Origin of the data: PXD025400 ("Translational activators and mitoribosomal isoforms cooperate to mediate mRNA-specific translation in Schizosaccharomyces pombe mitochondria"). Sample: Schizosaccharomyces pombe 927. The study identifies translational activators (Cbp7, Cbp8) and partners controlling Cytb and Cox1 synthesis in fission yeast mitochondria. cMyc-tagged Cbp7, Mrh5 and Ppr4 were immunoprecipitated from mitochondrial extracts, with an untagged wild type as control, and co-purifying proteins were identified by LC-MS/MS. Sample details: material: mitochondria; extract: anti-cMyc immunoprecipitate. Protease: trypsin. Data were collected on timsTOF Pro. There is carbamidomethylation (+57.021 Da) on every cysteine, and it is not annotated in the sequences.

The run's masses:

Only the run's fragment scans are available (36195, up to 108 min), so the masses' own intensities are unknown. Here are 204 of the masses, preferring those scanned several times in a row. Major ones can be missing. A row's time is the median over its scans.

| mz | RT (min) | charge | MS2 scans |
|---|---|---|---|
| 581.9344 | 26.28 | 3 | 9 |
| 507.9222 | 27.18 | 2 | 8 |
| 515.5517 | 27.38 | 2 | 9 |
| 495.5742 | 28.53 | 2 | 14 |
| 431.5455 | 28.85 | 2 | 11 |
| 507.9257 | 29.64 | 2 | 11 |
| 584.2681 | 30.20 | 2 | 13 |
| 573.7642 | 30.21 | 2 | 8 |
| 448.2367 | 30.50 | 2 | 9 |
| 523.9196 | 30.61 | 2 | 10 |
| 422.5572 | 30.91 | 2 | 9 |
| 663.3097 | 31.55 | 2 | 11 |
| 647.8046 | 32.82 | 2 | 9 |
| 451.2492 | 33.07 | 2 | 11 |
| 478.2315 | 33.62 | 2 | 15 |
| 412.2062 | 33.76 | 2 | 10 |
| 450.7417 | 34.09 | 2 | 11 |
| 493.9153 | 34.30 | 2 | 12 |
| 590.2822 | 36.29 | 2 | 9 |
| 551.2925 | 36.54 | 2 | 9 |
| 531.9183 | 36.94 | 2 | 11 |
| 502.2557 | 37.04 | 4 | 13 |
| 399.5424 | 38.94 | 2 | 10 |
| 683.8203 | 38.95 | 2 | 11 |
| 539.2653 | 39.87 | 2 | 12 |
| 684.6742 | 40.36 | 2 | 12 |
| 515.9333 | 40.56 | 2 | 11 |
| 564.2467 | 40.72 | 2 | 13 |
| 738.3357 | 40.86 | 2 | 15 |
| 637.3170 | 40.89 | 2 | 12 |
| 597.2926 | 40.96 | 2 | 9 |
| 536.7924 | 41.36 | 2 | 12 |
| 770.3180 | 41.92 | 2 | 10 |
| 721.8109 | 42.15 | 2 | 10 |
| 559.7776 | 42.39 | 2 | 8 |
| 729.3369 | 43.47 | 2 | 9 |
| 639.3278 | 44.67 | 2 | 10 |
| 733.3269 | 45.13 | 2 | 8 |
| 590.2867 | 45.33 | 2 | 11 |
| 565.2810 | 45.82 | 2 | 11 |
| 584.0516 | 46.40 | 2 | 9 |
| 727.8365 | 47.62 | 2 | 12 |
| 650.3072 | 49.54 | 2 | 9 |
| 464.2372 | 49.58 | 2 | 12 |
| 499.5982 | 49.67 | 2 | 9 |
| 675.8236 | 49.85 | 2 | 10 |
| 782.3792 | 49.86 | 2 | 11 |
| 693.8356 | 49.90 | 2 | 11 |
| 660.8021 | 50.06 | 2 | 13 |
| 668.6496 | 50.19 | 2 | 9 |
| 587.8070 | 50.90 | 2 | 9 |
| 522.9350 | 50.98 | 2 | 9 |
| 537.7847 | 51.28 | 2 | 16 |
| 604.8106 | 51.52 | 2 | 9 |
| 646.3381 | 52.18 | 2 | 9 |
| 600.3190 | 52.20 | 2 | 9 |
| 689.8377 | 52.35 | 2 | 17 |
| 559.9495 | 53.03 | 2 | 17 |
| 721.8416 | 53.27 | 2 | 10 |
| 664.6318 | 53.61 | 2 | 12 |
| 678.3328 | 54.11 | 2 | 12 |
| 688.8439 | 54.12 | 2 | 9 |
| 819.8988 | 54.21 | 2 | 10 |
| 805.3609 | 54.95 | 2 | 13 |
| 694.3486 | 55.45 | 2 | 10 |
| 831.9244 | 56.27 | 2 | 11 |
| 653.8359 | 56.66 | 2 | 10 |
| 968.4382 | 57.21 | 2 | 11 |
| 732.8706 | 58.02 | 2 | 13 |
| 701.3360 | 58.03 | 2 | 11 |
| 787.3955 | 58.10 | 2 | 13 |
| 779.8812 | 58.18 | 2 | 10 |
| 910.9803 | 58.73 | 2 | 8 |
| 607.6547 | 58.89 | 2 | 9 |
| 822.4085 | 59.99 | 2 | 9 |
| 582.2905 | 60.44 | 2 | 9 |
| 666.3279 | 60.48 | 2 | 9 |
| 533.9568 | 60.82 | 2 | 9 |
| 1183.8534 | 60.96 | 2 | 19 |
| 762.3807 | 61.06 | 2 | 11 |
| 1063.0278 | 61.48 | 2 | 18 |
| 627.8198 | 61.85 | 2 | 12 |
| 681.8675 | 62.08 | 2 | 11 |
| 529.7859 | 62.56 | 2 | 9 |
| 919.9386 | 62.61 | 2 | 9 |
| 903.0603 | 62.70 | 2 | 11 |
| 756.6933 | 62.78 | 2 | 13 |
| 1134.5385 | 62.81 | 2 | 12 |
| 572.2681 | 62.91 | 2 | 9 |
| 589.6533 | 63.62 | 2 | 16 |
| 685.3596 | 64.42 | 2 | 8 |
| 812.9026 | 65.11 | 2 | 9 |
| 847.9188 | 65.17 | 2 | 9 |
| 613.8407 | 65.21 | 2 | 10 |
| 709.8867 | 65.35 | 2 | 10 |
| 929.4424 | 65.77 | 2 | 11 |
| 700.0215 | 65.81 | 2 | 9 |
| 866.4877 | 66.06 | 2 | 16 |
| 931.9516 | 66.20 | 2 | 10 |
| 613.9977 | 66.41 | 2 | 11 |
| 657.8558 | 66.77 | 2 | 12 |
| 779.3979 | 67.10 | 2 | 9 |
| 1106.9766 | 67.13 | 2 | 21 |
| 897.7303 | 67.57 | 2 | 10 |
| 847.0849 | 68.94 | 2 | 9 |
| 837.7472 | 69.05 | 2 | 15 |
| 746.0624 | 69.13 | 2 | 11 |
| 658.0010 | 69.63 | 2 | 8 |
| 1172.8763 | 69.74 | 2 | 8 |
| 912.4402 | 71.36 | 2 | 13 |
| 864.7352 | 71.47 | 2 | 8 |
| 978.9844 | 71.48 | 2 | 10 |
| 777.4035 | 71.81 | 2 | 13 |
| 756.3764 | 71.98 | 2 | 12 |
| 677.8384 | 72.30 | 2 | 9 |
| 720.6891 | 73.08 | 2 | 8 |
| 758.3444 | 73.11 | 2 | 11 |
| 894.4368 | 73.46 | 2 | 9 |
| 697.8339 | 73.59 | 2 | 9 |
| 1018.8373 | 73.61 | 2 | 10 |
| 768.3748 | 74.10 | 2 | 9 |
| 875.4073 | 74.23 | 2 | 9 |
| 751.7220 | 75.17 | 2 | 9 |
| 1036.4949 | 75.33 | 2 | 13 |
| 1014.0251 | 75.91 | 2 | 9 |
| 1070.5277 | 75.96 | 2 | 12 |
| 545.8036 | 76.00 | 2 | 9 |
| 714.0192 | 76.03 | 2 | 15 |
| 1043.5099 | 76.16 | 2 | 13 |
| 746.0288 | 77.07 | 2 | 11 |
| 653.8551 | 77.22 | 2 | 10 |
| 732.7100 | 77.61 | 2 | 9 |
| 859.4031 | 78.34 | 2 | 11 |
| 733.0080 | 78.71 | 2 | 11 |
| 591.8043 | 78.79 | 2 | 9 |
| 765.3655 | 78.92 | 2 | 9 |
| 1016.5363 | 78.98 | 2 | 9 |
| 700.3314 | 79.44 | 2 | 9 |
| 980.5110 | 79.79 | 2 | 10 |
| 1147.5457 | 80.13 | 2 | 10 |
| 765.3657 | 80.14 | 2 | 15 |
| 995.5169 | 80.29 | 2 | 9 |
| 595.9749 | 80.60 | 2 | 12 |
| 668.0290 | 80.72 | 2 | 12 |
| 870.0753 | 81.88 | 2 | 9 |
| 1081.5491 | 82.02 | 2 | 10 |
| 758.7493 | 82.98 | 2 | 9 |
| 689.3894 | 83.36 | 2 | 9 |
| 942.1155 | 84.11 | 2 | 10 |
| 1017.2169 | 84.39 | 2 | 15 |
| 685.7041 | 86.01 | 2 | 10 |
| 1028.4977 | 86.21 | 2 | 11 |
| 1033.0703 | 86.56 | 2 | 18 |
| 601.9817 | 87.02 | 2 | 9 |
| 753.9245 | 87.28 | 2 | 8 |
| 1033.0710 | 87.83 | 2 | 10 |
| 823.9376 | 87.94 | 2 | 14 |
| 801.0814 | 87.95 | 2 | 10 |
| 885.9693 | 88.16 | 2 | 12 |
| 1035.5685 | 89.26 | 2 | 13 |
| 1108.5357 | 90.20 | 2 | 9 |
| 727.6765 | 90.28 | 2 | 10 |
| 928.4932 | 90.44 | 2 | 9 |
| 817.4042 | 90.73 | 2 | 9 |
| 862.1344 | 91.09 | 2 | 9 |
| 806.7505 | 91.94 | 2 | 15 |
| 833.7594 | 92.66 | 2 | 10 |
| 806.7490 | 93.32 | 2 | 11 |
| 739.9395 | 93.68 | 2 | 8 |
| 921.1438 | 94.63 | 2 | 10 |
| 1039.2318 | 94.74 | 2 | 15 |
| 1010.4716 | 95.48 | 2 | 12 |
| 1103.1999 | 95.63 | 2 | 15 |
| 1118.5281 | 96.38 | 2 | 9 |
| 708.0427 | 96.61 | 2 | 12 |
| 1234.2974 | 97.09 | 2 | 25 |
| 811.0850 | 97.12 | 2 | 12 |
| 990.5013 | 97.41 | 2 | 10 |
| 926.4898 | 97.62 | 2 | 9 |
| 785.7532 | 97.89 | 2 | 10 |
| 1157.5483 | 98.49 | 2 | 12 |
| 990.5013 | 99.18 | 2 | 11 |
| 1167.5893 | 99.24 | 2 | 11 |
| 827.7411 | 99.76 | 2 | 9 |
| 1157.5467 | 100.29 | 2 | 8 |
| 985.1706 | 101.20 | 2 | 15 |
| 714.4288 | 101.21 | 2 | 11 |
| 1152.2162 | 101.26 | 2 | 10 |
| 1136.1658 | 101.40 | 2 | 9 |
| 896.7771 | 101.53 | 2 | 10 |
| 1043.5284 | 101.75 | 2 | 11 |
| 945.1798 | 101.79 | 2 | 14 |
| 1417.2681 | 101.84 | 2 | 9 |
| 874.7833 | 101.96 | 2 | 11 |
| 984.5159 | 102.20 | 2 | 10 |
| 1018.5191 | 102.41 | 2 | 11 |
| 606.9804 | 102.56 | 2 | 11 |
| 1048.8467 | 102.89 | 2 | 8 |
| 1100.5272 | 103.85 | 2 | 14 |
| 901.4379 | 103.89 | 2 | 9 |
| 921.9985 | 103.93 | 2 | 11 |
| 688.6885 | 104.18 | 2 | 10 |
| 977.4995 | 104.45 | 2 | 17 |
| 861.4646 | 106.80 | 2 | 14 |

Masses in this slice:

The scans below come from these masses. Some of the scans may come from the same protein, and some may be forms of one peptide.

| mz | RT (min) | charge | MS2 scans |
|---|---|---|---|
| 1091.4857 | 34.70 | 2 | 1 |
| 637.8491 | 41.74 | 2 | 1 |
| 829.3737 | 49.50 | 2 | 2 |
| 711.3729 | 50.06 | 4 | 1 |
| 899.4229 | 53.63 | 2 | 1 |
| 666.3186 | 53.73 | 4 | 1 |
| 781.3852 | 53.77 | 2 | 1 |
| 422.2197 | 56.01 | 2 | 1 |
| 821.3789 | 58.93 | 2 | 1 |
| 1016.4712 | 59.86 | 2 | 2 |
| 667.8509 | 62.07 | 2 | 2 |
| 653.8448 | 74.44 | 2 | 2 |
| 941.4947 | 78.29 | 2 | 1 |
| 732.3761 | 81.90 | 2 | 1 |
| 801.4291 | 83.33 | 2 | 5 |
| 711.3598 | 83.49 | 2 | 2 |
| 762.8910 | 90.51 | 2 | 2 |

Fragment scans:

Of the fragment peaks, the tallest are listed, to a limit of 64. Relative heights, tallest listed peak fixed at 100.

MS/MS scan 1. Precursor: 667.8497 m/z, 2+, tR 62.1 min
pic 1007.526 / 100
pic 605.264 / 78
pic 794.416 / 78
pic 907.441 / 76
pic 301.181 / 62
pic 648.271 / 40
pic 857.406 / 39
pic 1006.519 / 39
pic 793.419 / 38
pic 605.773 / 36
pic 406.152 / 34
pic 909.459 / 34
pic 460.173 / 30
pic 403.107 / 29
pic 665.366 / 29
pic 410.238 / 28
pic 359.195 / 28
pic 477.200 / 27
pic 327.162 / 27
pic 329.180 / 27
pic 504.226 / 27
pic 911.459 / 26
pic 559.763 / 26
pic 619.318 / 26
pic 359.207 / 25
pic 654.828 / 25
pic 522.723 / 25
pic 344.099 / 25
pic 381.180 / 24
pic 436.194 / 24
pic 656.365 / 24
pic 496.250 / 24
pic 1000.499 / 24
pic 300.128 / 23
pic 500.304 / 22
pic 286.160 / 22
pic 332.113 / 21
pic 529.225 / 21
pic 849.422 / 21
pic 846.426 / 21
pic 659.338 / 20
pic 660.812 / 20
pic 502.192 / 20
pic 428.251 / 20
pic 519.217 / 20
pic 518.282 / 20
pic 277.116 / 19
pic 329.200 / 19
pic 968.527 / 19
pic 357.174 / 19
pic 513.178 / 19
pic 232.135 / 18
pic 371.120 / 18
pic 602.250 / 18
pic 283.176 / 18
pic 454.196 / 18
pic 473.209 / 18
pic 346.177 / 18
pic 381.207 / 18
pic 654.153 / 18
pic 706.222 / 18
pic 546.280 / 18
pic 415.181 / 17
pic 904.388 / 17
Matched peaks: [(518.28, "y4"), (793.42, "y7 +GAF"), (907.44, "y8 +N"), (1006.52, "y9 +V"), (329.18, "b4"), (428.25, "b5 +V"), (410.24, "b5-H2O"), (659.34, "precursor-NH3(2+)")]
Best hit: GTAVVNGAFEEIK
Match probability: 90%

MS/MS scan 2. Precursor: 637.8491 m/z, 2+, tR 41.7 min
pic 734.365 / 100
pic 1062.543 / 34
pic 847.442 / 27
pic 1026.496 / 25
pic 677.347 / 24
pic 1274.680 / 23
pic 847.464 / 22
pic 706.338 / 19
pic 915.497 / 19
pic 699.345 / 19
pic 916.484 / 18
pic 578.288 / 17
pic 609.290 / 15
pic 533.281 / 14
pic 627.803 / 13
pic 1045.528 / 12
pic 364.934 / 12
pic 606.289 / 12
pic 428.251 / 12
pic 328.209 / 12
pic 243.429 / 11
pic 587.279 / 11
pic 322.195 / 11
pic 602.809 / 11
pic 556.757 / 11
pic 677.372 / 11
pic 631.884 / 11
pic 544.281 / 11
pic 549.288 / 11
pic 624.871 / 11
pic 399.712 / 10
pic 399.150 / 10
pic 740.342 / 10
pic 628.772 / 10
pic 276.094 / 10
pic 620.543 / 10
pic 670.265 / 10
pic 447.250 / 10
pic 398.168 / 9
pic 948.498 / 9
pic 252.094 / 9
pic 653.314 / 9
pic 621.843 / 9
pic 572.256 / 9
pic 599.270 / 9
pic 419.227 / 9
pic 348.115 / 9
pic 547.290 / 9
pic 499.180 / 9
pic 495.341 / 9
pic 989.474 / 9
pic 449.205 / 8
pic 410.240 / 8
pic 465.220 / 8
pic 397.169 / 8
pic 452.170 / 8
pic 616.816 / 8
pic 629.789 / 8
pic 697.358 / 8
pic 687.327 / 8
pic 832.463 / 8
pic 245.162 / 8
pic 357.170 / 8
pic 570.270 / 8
Matched peaks: [(677.35, "y7"), (734.37, "y8 +G"), (948.50, "y10 +TL"), (1062.54, "y11 +N"), (428.25, "b4"), (410.24, "b4-H2O")]
Best hit: LVNTLGGSSPTTK
Match probability: 90%

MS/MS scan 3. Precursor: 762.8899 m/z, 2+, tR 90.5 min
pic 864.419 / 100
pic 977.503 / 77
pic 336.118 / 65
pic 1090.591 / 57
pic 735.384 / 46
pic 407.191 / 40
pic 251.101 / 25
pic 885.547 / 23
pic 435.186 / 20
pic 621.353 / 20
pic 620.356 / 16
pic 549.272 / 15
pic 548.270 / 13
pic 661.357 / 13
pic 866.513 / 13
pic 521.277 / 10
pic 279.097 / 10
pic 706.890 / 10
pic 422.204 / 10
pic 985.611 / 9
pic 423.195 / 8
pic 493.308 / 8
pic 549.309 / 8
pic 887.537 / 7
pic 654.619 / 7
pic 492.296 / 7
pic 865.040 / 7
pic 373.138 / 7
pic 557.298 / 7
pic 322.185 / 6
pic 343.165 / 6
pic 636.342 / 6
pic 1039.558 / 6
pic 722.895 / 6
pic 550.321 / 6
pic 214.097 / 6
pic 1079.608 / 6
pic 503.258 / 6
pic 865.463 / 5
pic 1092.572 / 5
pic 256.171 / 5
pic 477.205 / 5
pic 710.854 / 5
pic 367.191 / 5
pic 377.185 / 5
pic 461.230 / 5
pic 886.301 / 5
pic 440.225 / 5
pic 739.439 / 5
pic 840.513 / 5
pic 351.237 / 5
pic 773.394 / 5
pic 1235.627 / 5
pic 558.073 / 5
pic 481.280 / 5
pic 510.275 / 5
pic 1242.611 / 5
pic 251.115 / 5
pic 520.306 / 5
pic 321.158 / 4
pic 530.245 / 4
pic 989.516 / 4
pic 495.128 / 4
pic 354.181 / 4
Matched peaks: [(322.19, "y2 +FR"), (492.30, "y4 +VA"), (549.31, "y5 +G"), (620.36, "y6 +A"), (735.38, "y7 +D"), (864.42, "y8 +E"), (977.50, "y9 +I"), (1090.59, "y10 +L"), (279.10, "b2 +DY"), (336.12, "b3 +G"), (435.19, "b4 +V"), (548.27, "b5 +L"), (661.36, "b6 +I"), (251.10, "a2"), (407.19, "a4")]
Best hit: DYGVLIEDAGVAFR
Match probability: 99%

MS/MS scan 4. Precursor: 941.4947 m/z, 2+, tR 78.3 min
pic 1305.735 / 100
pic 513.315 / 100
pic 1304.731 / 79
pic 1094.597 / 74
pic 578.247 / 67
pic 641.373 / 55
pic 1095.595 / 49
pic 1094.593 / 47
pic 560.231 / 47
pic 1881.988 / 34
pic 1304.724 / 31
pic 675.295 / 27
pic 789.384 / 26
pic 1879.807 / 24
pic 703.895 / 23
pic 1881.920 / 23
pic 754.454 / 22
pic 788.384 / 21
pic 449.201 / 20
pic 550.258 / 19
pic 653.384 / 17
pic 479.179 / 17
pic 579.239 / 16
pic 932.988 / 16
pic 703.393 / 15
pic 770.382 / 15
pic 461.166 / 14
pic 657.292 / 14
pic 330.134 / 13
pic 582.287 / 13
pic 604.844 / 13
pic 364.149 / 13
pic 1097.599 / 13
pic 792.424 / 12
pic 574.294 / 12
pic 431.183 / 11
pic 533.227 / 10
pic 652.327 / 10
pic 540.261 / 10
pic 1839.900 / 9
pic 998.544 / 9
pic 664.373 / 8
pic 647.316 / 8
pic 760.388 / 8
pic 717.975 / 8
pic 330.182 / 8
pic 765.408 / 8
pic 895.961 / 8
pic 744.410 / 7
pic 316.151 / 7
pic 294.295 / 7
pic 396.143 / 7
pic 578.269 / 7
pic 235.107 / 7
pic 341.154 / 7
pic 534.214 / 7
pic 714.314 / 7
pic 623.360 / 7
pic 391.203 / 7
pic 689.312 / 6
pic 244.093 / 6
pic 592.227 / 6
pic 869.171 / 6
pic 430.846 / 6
Matched peaks: [(513.32, "y4"), (641.37, "y5 +Q"), (754.45, "y6 +I"), (1094.60, "y9 +PNE"), (1304.73, "y11 +PL"), (703.39, "y12(2+) +T"), (330.13, "b3 +VDD"), (578.25, "b5 +FT"), (675.30, "b6 +P"), (788.38, "b7 +L"), (560.23, "b5-H2O"), (657.29, "b6-H2O"), (760.39, "a7"), (244.09, "int NE"), (364.15, "int DFT"), (479.18, "int DDFT"), (582.29, "int PNEIQ"), (703.90, "y12(2+)+i"), (1095.60, "y9+i"), (1305.74, "y11+i")]
Best hit: VDDFTPLPNEIQPIQR
Match probability: 99%

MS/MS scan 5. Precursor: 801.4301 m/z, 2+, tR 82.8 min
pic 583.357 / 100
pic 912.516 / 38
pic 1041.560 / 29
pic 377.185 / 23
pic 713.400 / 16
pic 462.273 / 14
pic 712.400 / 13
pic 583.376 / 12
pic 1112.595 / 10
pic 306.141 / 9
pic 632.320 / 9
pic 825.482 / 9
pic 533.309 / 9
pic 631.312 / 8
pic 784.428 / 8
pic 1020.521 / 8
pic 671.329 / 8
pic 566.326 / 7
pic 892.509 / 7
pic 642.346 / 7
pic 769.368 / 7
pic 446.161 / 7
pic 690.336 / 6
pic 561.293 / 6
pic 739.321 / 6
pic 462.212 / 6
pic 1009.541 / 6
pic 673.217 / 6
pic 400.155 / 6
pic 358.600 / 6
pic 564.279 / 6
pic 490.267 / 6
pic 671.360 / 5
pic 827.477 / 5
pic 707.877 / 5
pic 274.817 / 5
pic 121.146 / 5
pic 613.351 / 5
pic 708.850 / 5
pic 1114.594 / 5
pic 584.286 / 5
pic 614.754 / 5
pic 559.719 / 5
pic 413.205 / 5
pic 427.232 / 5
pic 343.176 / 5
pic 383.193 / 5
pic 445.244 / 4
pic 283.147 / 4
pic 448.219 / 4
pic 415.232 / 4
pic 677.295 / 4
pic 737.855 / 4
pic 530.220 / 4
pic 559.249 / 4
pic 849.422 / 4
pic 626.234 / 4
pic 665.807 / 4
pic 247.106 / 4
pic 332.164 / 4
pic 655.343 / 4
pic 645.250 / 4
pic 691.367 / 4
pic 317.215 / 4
Matched peaks: [(583.36, "y5"), (712.40, "y6 +E"), (825.48, "y7 +L"), (912.52, "y8 +S"), (1041.56, "y9 +E"), (1112.60, "y10 +A"), (377.19, "b4"), (490.27, "b5 +L"), (566.33, "y5-NH3"), (462.27, "a5")]
Best hit: ATFGLAESLEPPTIR
Match probability: 99%

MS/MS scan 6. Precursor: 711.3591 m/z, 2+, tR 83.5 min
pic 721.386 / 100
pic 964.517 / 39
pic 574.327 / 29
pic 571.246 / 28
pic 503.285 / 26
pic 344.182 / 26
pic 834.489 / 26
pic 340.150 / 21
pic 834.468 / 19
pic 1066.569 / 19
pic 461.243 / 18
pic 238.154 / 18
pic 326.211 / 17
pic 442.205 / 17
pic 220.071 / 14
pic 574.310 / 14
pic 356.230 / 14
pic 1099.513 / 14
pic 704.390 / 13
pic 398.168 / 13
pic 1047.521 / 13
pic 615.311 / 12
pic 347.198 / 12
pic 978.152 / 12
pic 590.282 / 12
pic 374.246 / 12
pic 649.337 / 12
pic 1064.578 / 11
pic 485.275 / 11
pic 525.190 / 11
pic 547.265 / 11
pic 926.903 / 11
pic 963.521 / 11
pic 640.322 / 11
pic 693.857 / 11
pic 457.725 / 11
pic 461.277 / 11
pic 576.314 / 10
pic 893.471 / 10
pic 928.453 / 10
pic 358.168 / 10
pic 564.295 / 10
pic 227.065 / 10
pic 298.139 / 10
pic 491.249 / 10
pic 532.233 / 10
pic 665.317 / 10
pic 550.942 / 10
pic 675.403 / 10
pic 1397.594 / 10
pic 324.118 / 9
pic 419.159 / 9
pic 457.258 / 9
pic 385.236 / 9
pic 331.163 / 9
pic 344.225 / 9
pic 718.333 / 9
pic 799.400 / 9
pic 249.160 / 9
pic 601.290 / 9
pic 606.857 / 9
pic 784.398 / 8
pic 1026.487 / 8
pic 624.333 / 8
Matched peaks: [(374.25, "y3 +QVK"), (503.29, "y4 +E"), (574.33, "y5 +A"), (721.39, "y6 +F"), (834.47, "y7 +L"), (963.52, "y8 +E"), (1064.58, "y9 +T"), (358.17, "b3 +EDI"), (356.23, "y3-H2O"), (485.28, "y4-H2O"), (1047.52, "y9-NH3"), (227.07, "b2-H2O"), (340.15, "b3-H2O"), (344.18, "int ITE"), (461.24, "int ELFA")]
Best hit: EDITELFAEQVK
Match probability: 99%

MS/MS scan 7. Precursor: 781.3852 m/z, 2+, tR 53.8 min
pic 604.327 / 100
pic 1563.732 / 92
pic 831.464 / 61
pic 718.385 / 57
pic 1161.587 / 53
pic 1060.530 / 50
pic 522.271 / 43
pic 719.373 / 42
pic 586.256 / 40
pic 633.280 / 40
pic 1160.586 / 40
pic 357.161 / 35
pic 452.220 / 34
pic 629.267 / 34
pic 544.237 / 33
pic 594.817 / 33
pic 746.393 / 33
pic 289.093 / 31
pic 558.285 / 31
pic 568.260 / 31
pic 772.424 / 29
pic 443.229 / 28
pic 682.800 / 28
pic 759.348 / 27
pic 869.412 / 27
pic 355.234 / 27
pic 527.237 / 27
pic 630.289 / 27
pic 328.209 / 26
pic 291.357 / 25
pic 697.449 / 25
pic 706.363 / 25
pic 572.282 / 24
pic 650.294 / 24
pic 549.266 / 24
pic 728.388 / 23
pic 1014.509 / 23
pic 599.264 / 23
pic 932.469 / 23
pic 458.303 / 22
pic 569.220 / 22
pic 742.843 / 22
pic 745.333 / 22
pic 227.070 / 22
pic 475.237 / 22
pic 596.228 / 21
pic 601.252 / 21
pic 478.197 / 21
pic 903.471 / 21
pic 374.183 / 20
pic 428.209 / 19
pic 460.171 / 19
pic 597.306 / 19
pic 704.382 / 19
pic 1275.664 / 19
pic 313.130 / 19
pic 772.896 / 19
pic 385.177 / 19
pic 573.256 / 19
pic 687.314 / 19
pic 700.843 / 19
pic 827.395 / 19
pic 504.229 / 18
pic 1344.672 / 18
Matched peaks: [(604.33, "y5"), (718.39, "y6 +N"), (831.46, "y7 +L"), (1160.59, "y10 +TNN"), (289.09, "b3 +AGC"), (572.28, "y10-NH3(2+)"), (599.26, "b6-H2O"), (1161.59, "y10+i")]
Best hit: AGCITNNLNENTLK
Match probability: 90%

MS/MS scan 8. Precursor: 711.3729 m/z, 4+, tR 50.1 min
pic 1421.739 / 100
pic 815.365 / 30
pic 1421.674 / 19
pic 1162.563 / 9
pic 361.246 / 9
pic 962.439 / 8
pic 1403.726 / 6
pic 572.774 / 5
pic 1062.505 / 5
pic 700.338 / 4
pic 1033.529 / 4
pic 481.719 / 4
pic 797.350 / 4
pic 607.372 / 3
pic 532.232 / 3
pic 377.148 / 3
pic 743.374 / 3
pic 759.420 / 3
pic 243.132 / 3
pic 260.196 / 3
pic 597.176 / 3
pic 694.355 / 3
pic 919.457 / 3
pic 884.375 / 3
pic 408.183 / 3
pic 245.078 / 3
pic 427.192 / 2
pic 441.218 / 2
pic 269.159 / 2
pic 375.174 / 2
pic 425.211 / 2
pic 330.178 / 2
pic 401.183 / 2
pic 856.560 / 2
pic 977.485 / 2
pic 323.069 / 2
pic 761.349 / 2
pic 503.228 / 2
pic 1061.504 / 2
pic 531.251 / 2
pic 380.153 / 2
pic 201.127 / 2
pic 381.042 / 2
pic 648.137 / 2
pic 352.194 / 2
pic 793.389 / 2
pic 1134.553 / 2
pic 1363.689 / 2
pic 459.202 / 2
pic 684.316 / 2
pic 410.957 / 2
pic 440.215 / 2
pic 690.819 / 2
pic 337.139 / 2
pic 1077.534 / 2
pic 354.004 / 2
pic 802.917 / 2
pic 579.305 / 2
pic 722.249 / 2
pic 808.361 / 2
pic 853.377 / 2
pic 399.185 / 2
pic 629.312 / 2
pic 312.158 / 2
Matched peaks: nothing assigned
Best hit: unidentified

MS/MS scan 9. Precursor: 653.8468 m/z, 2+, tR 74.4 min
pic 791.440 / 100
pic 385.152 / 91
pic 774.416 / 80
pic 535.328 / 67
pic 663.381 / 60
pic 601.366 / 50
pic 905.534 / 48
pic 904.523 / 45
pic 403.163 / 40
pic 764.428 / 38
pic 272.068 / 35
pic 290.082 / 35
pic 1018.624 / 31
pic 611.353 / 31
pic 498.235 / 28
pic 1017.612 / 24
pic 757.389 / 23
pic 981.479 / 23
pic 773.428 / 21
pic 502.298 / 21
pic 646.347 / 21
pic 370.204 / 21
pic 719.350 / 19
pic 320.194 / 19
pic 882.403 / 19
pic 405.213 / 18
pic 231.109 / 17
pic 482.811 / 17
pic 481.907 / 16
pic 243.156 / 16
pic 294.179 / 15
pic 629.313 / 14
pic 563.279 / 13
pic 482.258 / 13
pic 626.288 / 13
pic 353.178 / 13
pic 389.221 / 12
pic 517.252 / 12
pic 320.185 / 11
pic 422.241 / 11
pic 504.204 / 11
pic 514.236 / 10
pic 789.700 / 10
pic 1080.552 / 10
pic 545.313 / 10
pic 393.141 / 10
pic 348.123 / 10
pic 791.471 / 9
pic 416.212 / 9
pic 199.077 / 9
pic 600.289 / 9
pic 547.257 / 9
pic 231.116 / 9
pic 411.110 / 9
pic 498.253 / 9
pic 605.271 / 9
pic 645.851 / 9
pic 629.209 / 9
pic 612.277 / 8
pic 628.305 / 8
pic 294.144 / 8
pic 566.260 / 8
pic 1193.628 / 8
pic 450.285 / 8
Matched peaks: [(294.18, "y2 +FK"), (422.24, "y3 +Q"), (535.33, "y4 +L"), (663.38, "y5 +Q"), (791.44, "y6 +Q"), (904.52, "y7 +I"), (1017.61, "y8 +L"), (290.08, "b2 +EC"), (403.16, "b3 +L"), (405.21, "y3-NH3"), (646.35, "y5-NH3"), (774.42, "y6-NH3"), (272.07, "b2-H2O"), (385.15, "b3-H2O"), (498.24, "b4-H2O"), (626.29, "b5-H2O"), (905.53, "y7+i")]
Best hit: ECLIQQLQFK
Match probability: 99%

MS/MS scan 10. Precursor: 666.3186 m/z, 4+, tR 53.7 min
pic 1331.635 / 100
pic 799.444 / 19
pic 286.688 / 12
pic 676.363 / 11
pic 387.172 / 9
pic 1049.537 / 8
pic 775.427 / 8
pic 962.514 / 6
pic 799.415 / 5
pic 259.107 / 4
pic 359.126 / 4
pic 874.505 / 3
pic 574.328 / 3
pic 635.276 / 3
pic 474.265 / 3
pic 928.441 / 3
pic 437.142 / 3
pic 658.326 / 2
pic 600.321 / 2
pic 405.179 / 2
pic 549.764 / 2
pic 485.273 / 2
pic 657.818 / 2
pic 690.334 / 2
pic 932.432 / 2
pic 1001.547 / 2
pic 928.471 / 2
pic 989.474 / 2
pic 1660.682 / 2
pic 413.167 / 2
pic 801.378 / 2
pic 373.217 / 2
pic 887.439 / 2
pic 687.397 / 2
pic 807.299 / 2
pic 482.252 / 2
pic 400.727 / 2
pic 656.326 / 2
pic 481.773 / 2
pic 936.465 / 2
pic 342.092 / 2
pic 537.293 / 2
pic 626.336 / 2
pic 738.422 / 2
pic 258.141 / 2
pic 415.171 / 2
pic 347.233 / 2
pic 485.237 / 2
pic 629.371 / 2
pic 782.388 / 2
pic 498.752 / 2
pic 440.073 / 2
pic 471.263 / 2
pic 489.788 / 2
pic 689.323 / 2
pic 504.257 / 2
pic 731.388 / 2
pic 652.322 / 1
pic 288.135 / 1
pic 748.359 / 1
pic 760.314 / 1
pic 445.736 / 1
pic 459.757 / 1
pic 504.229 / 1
Matched peaks: nothing assigned
Best hit: unidentified

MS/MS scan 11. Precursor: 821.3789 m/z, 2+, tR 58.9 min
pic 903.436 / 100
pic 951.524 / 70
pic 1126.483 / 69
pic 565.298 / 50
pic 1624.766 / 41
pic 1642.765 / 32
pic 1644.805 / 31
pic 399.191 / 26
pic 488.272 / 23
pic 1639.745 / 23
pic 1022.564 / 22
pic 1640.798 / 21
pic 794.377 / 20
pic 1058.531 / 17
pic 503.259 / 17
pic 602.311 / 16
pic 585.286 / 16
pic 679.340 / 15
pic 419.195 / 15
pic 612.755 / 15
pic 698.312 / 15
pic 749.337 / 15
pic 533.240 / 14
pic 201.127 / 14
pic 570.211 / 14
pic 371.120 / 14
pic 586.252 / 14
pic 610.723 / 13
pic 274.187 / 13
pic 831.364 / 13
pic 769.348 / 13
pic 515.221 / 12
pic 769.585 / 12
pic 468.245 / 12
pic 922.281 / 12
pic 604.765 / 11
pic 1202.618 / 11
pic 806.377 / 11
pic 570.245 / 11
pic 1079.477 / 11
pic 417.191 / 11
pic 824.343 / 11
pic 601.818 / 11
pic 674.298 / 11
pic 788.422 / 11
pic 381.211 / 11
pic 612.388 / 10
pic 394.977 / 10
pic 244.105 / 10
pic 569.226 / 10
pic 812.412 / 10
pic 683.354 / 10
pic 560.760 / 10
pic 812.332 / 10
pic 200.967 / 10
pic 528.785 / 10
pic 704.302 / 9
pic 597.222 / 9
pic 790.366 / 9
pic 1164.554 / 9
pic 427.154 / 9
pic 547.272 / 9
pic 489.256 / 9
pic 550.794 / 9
Matched peaks: [(381.21, "y3 +FSK"), (468.25, "y4 +S"), (565.30, "y5 +P"), (679.34, "y6 +N"), (794.38, "y7 +D"), (1126.48, "y10 +SNM"), (201.13, "b2 +SL"), (417.19, "b4 +SE"), (604.77, "y11-NH3(2+)"), (769.35, "y14-NH3(2+)"), (399.19, "b4-H2O"), (585.29, "b6-H2O"), (831.36, "b8-NH3"), (419.20, "int PSFS")]
Best hit: SLSEVSNMDNPSFSK
Match probability: 99%

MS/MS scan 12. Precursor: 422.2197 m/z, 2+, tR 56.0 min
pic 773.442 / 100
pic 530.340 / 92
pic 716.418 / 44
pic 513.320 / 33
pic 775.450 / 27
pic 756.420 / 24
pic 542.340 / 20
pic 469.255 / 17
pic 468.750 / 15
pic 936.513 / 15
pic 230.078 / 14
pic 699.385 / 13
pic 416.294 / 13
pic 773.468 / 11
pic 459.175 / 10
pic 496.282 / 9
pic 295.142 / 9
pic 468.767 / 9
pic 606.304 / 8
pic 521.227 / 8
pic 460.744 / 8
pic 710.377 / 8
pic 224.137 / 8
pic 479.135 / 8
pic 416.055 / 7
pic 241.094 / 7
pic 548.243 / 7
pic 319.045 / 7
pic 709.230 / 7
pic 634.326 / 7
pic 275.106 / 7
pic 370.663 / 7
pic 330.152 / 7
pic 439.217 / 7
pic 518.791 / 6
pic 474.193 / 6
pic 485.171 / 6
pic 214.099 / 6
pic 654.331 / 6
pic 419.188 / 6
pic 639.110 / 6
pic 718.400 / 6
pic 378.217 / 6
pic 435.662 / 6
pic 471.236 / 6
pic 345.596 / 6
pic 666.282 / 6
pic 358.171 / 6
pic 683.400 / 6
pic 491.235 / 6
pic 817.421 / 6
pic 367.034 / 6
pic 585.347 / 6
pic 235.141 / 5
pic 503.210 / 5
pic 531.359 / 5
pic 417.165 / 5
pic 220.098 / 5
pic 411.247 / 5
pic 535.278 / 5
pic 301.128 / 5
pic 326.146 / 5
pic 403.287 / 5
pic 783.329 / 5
Matched peaks: nothing assigned
Best hit: unassigned

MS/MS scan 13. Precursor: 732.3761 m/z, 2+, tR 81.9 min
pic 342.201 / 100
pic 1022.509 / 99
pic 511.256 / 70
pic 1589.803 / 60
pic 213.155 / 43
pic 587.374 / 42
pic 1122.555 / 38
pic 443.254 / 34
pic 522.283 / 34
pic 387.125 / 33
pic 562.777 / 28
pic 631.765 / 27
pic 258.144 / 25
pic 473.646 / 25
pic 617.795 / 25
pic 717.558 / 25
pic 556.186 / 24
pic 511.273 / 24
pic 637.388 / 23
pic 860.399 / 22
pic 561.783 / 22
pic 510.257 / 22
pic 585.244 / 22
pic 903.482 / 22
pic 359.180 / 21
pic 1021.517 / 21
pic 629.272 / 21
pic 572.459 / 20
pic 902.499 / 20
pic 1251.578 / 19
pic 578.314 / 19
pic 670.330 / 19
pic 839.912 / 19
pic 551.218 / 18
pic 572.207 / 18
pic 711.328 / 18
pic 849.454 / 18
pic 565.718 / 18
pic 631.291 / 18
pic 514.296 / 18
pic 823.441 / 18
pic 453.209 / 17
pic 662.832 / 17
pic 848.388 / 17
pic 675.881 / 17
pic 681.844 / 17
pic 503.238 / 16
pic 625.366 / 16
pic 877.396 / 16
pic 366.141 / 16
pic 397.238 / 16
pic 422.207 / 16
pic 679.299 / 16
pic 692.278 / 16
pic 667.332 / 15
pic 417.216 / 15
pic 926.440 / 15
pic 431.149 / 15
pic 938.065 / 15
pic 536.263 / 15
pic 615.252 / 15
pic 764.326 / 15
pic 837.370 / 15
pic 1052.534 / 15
Matched peaks: [(522.28, "y4"), (1021.52, "y8"), (511.26, "y8(2+)"), (1122.56, "y9 +T"), (561.78, "y9(2+)"), (1251.58, "y10 +E"), (342.20, "b3 +LVE"), (443.25, "b4 +T"), (617.80, "y10-NH3(2+)"), (667.33, "y11-NH3(2+)")]
Best hit: LVETPECLDLFK
Match probability: 90%

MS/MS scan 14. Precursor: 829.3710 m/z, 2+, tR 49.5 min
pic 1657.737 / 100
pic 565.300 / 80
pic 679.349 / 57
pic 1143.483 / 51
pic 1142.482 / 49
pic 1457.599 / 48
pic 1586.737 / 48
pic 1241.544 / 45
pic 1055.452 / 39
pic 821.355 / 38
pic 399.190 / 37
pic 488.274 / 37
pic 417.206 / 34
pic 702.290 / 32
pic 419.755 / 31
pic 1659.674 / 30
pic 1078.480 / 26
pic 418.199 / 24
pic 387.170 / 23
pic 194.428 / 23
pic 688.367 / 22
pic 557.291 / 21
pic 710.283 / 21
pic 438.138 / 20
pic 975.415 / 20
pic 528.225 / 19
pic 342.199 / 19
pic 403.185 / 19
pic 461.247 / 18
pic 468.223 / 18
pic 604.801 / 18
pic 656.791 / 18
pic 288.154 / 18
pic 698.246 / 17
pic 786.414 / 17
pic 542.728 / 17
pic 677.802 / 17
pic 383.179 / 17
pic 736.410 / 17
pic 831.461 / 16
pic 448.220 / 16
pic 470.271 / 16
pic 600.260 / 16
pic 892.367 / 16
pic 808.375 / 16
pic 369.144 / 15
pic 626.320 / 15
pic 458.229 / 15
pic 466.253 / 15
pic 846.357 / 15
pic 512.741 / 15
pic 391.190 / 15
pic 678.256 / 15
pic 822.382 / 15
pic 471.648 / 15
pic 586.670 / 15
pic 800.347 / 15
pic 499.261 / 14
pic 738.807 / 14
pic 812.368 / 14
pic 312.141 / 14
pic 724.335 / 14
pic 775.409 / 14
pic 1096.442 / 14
Against scan 11, this peptide measures about 15.98 Da heavier. Shared peaks include that scan's y5 and y6. Moved by the same mass: that scan's y10 to 1142.48.
Matched peaks: [(565.30, "y5"), (679.35, "y6 +N"), (1055.45, "y9 +NM[Oxidation]D"), (528.23, "y9(2+)"), (1142.48, "y10 +S"), (1241.54, "y11 +V"), (1457.60, "y13 +SE"), (288.15, "b3 +SLS"), (417.21, "b4 +E"), (1078.48, "y10-CH4SO"), (399.19, "b4-H2O"), (846.36, "b8-H2O"), (1657.74, "precursor"), (403.19, "int SEVS"), (1143.48, "y10+i")]
Best hit: SLSEVSNM[Oxidation]DNPSFSK
Match probability: 99%

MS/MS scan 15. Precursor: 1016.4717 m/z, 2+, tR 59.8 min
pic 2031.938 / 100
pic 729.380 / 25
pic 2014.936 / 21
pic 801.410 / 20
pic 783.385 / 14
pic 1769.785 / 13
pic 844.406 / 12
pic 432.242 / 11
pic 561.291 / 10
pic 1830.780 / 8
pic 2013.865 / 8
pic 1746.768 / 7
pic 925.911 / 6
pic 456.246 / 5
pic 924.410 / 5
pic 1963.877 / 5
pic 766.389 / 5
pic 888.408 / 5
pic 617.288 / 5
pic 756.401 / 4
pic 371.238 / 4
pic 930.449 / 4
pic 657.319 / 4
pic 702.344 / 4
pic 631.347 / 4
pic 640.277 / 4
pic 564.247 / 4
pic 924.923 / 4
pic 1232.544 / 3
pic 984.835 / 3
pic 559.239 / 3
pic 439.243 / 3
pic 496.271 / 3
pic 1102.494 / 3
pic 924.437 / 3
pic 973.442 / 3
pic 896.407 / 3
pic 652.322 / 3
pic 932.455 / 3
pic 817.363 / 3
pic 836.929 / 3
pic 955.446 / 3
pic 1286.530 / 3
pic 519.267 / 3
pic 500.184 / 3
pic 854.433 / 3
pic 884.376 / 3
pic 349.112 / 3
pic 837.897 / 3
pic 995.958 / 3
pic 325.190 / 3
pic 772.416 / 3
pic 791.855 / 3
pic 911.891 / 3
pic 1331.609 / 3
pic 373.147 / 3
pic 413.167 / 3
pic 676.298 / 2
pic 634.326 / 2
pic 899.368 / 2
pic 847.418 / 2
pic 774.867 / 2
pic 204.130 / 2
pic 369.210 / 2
Matched peaks: [(204.13, "y2 +GK"), (432.24, "y4 +DI"), (561.29, "y5 +E"), (729.38, "y7 +PA"), (844.41, "y8 +D"), (973.44, "y9 +E"), (1102.49, "y10 +E"), (1746.77, "y16"), (924.41, "y17(2+) +T"), (702.34, "b7"), (801.41, "b8 +V"), (930.45, "b9 +E"), (955.45, "y9-H2O"), (1830.78, "y17-NH3"), (456.25, "b5-H2O"), (783.39, "b8-H2O"), (1286.53, "b12-NH3"), (2031.94, "precursor"), (413.17, "int EDPA")]
Best hit: ALTSTNNVEEEDPAEDIGK
Match probability: 99%

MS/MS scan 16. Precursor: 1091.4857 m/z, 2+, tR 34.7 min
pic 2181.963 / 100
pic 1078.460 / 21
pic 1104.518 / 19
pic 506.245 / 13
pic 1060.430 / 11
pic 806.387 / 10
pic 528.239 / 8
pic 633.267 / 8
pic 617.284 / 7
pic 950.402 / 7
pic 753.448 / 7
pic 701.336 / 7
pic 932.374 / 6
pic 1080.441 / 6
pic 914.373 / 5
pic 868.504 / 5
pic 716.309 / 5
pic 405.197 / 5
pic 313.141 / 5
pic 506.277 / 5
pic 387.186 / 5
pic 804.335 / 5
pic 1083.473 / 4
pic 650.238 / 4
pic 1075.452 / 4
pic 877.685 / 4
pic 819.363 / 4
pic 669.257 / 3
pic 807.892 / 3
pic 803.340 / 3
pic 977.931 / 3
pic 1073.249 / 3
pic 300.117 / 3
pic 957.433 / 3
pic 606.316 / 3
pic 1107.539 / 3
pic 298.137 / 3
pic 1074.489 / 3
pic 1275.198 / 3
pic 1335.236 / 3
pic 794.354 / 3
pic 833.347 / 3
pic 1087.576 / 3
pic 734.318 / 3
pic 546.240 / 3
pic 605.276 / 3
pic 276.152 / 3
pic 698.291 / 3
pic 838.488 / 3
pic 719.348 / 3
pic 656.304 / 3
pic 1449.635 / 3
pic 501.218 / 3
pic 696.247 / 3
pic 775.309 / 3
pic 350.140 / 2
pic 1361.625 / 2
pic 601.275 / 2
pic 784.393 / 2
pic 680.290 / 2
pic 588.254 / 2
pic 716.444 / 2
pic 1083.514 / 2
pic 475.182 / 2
Matched peaks: [(276.15, "y2 +EK"), (405.20, "y3 +E"), (506.25, "y4 +T"), (719.35, "y6 +NV"), (806.39, "y7 +S"), (1104.52, "y10 +PSN"), (1361.63, "y12 +EQ"), (546.24, "b5"), (633.27, "b6 +S"), (734.32, "b7 +T"), (950.40, "b9 +SE"), (1078.46, "b10 +Q"), (387.19, "y3-H2O"), (701.34, "y6-H2O"), (528.24, "b5-H2O"), (716.31, "b7-H2O"), (803.34, "b8-H2O"), (932.37, "b9-H2O"), (1060.43, "b10-H2O"), (605.28, "a6"), (2181.96, "precursor")]
Best hit: VETSESTSEQPSNSNVTEEK
Match probability: 99%

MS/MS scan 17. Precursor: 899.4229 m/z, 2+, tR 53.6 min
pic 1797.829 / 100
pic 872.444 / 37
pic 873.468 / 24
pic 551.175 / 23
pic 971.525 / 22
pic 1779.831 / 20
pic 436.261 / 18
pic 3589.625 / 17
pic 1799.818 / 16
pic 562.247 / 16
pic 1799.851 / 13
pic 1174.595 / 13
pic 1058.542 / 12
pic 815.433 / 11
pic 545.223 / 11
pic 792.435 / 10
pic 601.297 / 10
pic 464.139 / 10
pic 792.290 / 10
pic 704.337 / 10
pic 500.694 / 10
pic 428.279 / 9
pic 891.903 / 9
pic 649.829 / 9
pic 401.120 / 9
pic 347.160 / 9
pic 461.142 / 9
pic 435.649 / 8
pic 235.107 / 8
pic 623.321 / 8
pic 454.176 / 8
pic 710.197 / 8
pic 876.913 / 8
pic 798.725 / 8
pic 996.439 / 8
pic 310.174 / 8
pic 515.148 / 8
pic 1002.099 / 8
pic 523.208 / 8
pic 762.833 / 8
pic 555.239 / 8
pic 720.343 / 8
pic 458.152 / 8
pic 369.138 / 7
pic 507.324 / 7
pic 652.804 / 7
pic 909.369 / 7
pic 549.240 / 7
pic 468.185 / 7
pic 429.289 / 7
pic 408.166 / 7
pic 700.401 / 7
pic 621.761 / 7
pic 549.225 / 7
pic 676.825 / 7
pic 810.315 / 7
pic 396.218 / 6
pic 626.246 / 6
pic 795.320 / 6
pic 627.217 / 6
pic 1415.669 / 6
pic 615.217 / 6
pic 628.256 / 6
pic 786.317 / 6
Matched peaks: [(428.28, "y4"), (700.40, "y7 +GSQ"), (815.43, "y8 +D"), (872.44, "y9 +G"), (971.53, "y10 +V"), (1058.54, "y11 +S"), (626.25, "b5"), (562.25, "b5-CH4SO"), (909.37, "b8-NH3"), (1797.83, "precursor")]
Best hit: LYDSM[Oxidation]NSVGDGSQALPK
Match probability: 90%

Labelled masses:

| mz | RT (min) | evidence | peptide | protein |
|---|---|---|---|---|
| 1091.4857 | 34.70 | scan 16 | VETSESTSEQPSNSNVTEEK | arp9 |
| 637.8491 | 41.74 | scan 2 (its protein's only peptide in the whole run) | LVNTLGGSSPTTK | SPAC750.07c (rests on one peptide) |
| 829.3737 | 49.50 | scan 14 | SLSEVSNM[Oxidation]DNPSFSK | SPBC1105.01 |
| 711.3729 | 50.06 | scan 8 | unknown | - |
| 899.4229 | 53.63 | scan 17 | LYDSM[Oxidation]NSVGDGSQALPK | SPBC1105.01 |
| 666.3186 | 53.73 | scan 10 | unknown | - |
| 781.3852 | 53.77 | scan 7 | AGCITNNLNENTLK | SPBC1105.01 |
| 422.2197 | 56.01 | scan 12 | unknown | - |
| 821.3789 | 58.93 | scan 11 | SLSEVSNMDNPSFSK | SPBC1105.01 |
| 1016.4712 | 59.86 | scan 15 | ALTSTNNVEEEDPAEDIGK | arp9 |
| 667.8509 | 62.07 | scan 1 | GTAVVNGAFEEIK | tpx1 |
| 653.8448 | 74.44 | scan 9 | ECLIQQLQFK | arp9 |
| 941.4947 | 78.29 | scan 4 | VDDFTPLPNEIQPIQR | arp9 |
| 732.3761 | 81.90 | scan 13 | LVETPECLDLFK | SPBC1105.01 |
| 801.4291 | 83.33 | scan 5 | ATFGLAESLEPPTIR | arp9 |
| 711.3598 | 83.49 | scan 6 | EDITELFAEQVK | arp9 |
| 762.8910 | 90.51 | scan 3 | DYGVLIEDAGVAFR | tpx1 |

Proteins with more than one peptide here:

- Scans 1 and 3: 2 peptides of Peroxiredoxin tpx1 (tpx1, O74887). These scans cover residues 14-26 and 111-124 of its 192 residues.
- Scans 4, 5, 6, 9, 15 and 16: 6 peptides of SWI/SNF and RSC complexes subunit arp9 (arp9, Q9UTQ7). These scans cover residues 21-35, 70-89, 101-116, 256-267, 288-306 and 415-424 of its 523 residues.
- Scans 7, 11, 13, 14 and 17: 4 peptides of Uncharacterized protein C1105.01 (SPBC1105.01, Q9Y824). These scans cover residues 187-201, 424-435, 506-519 and 691-707 of its 1001 residues.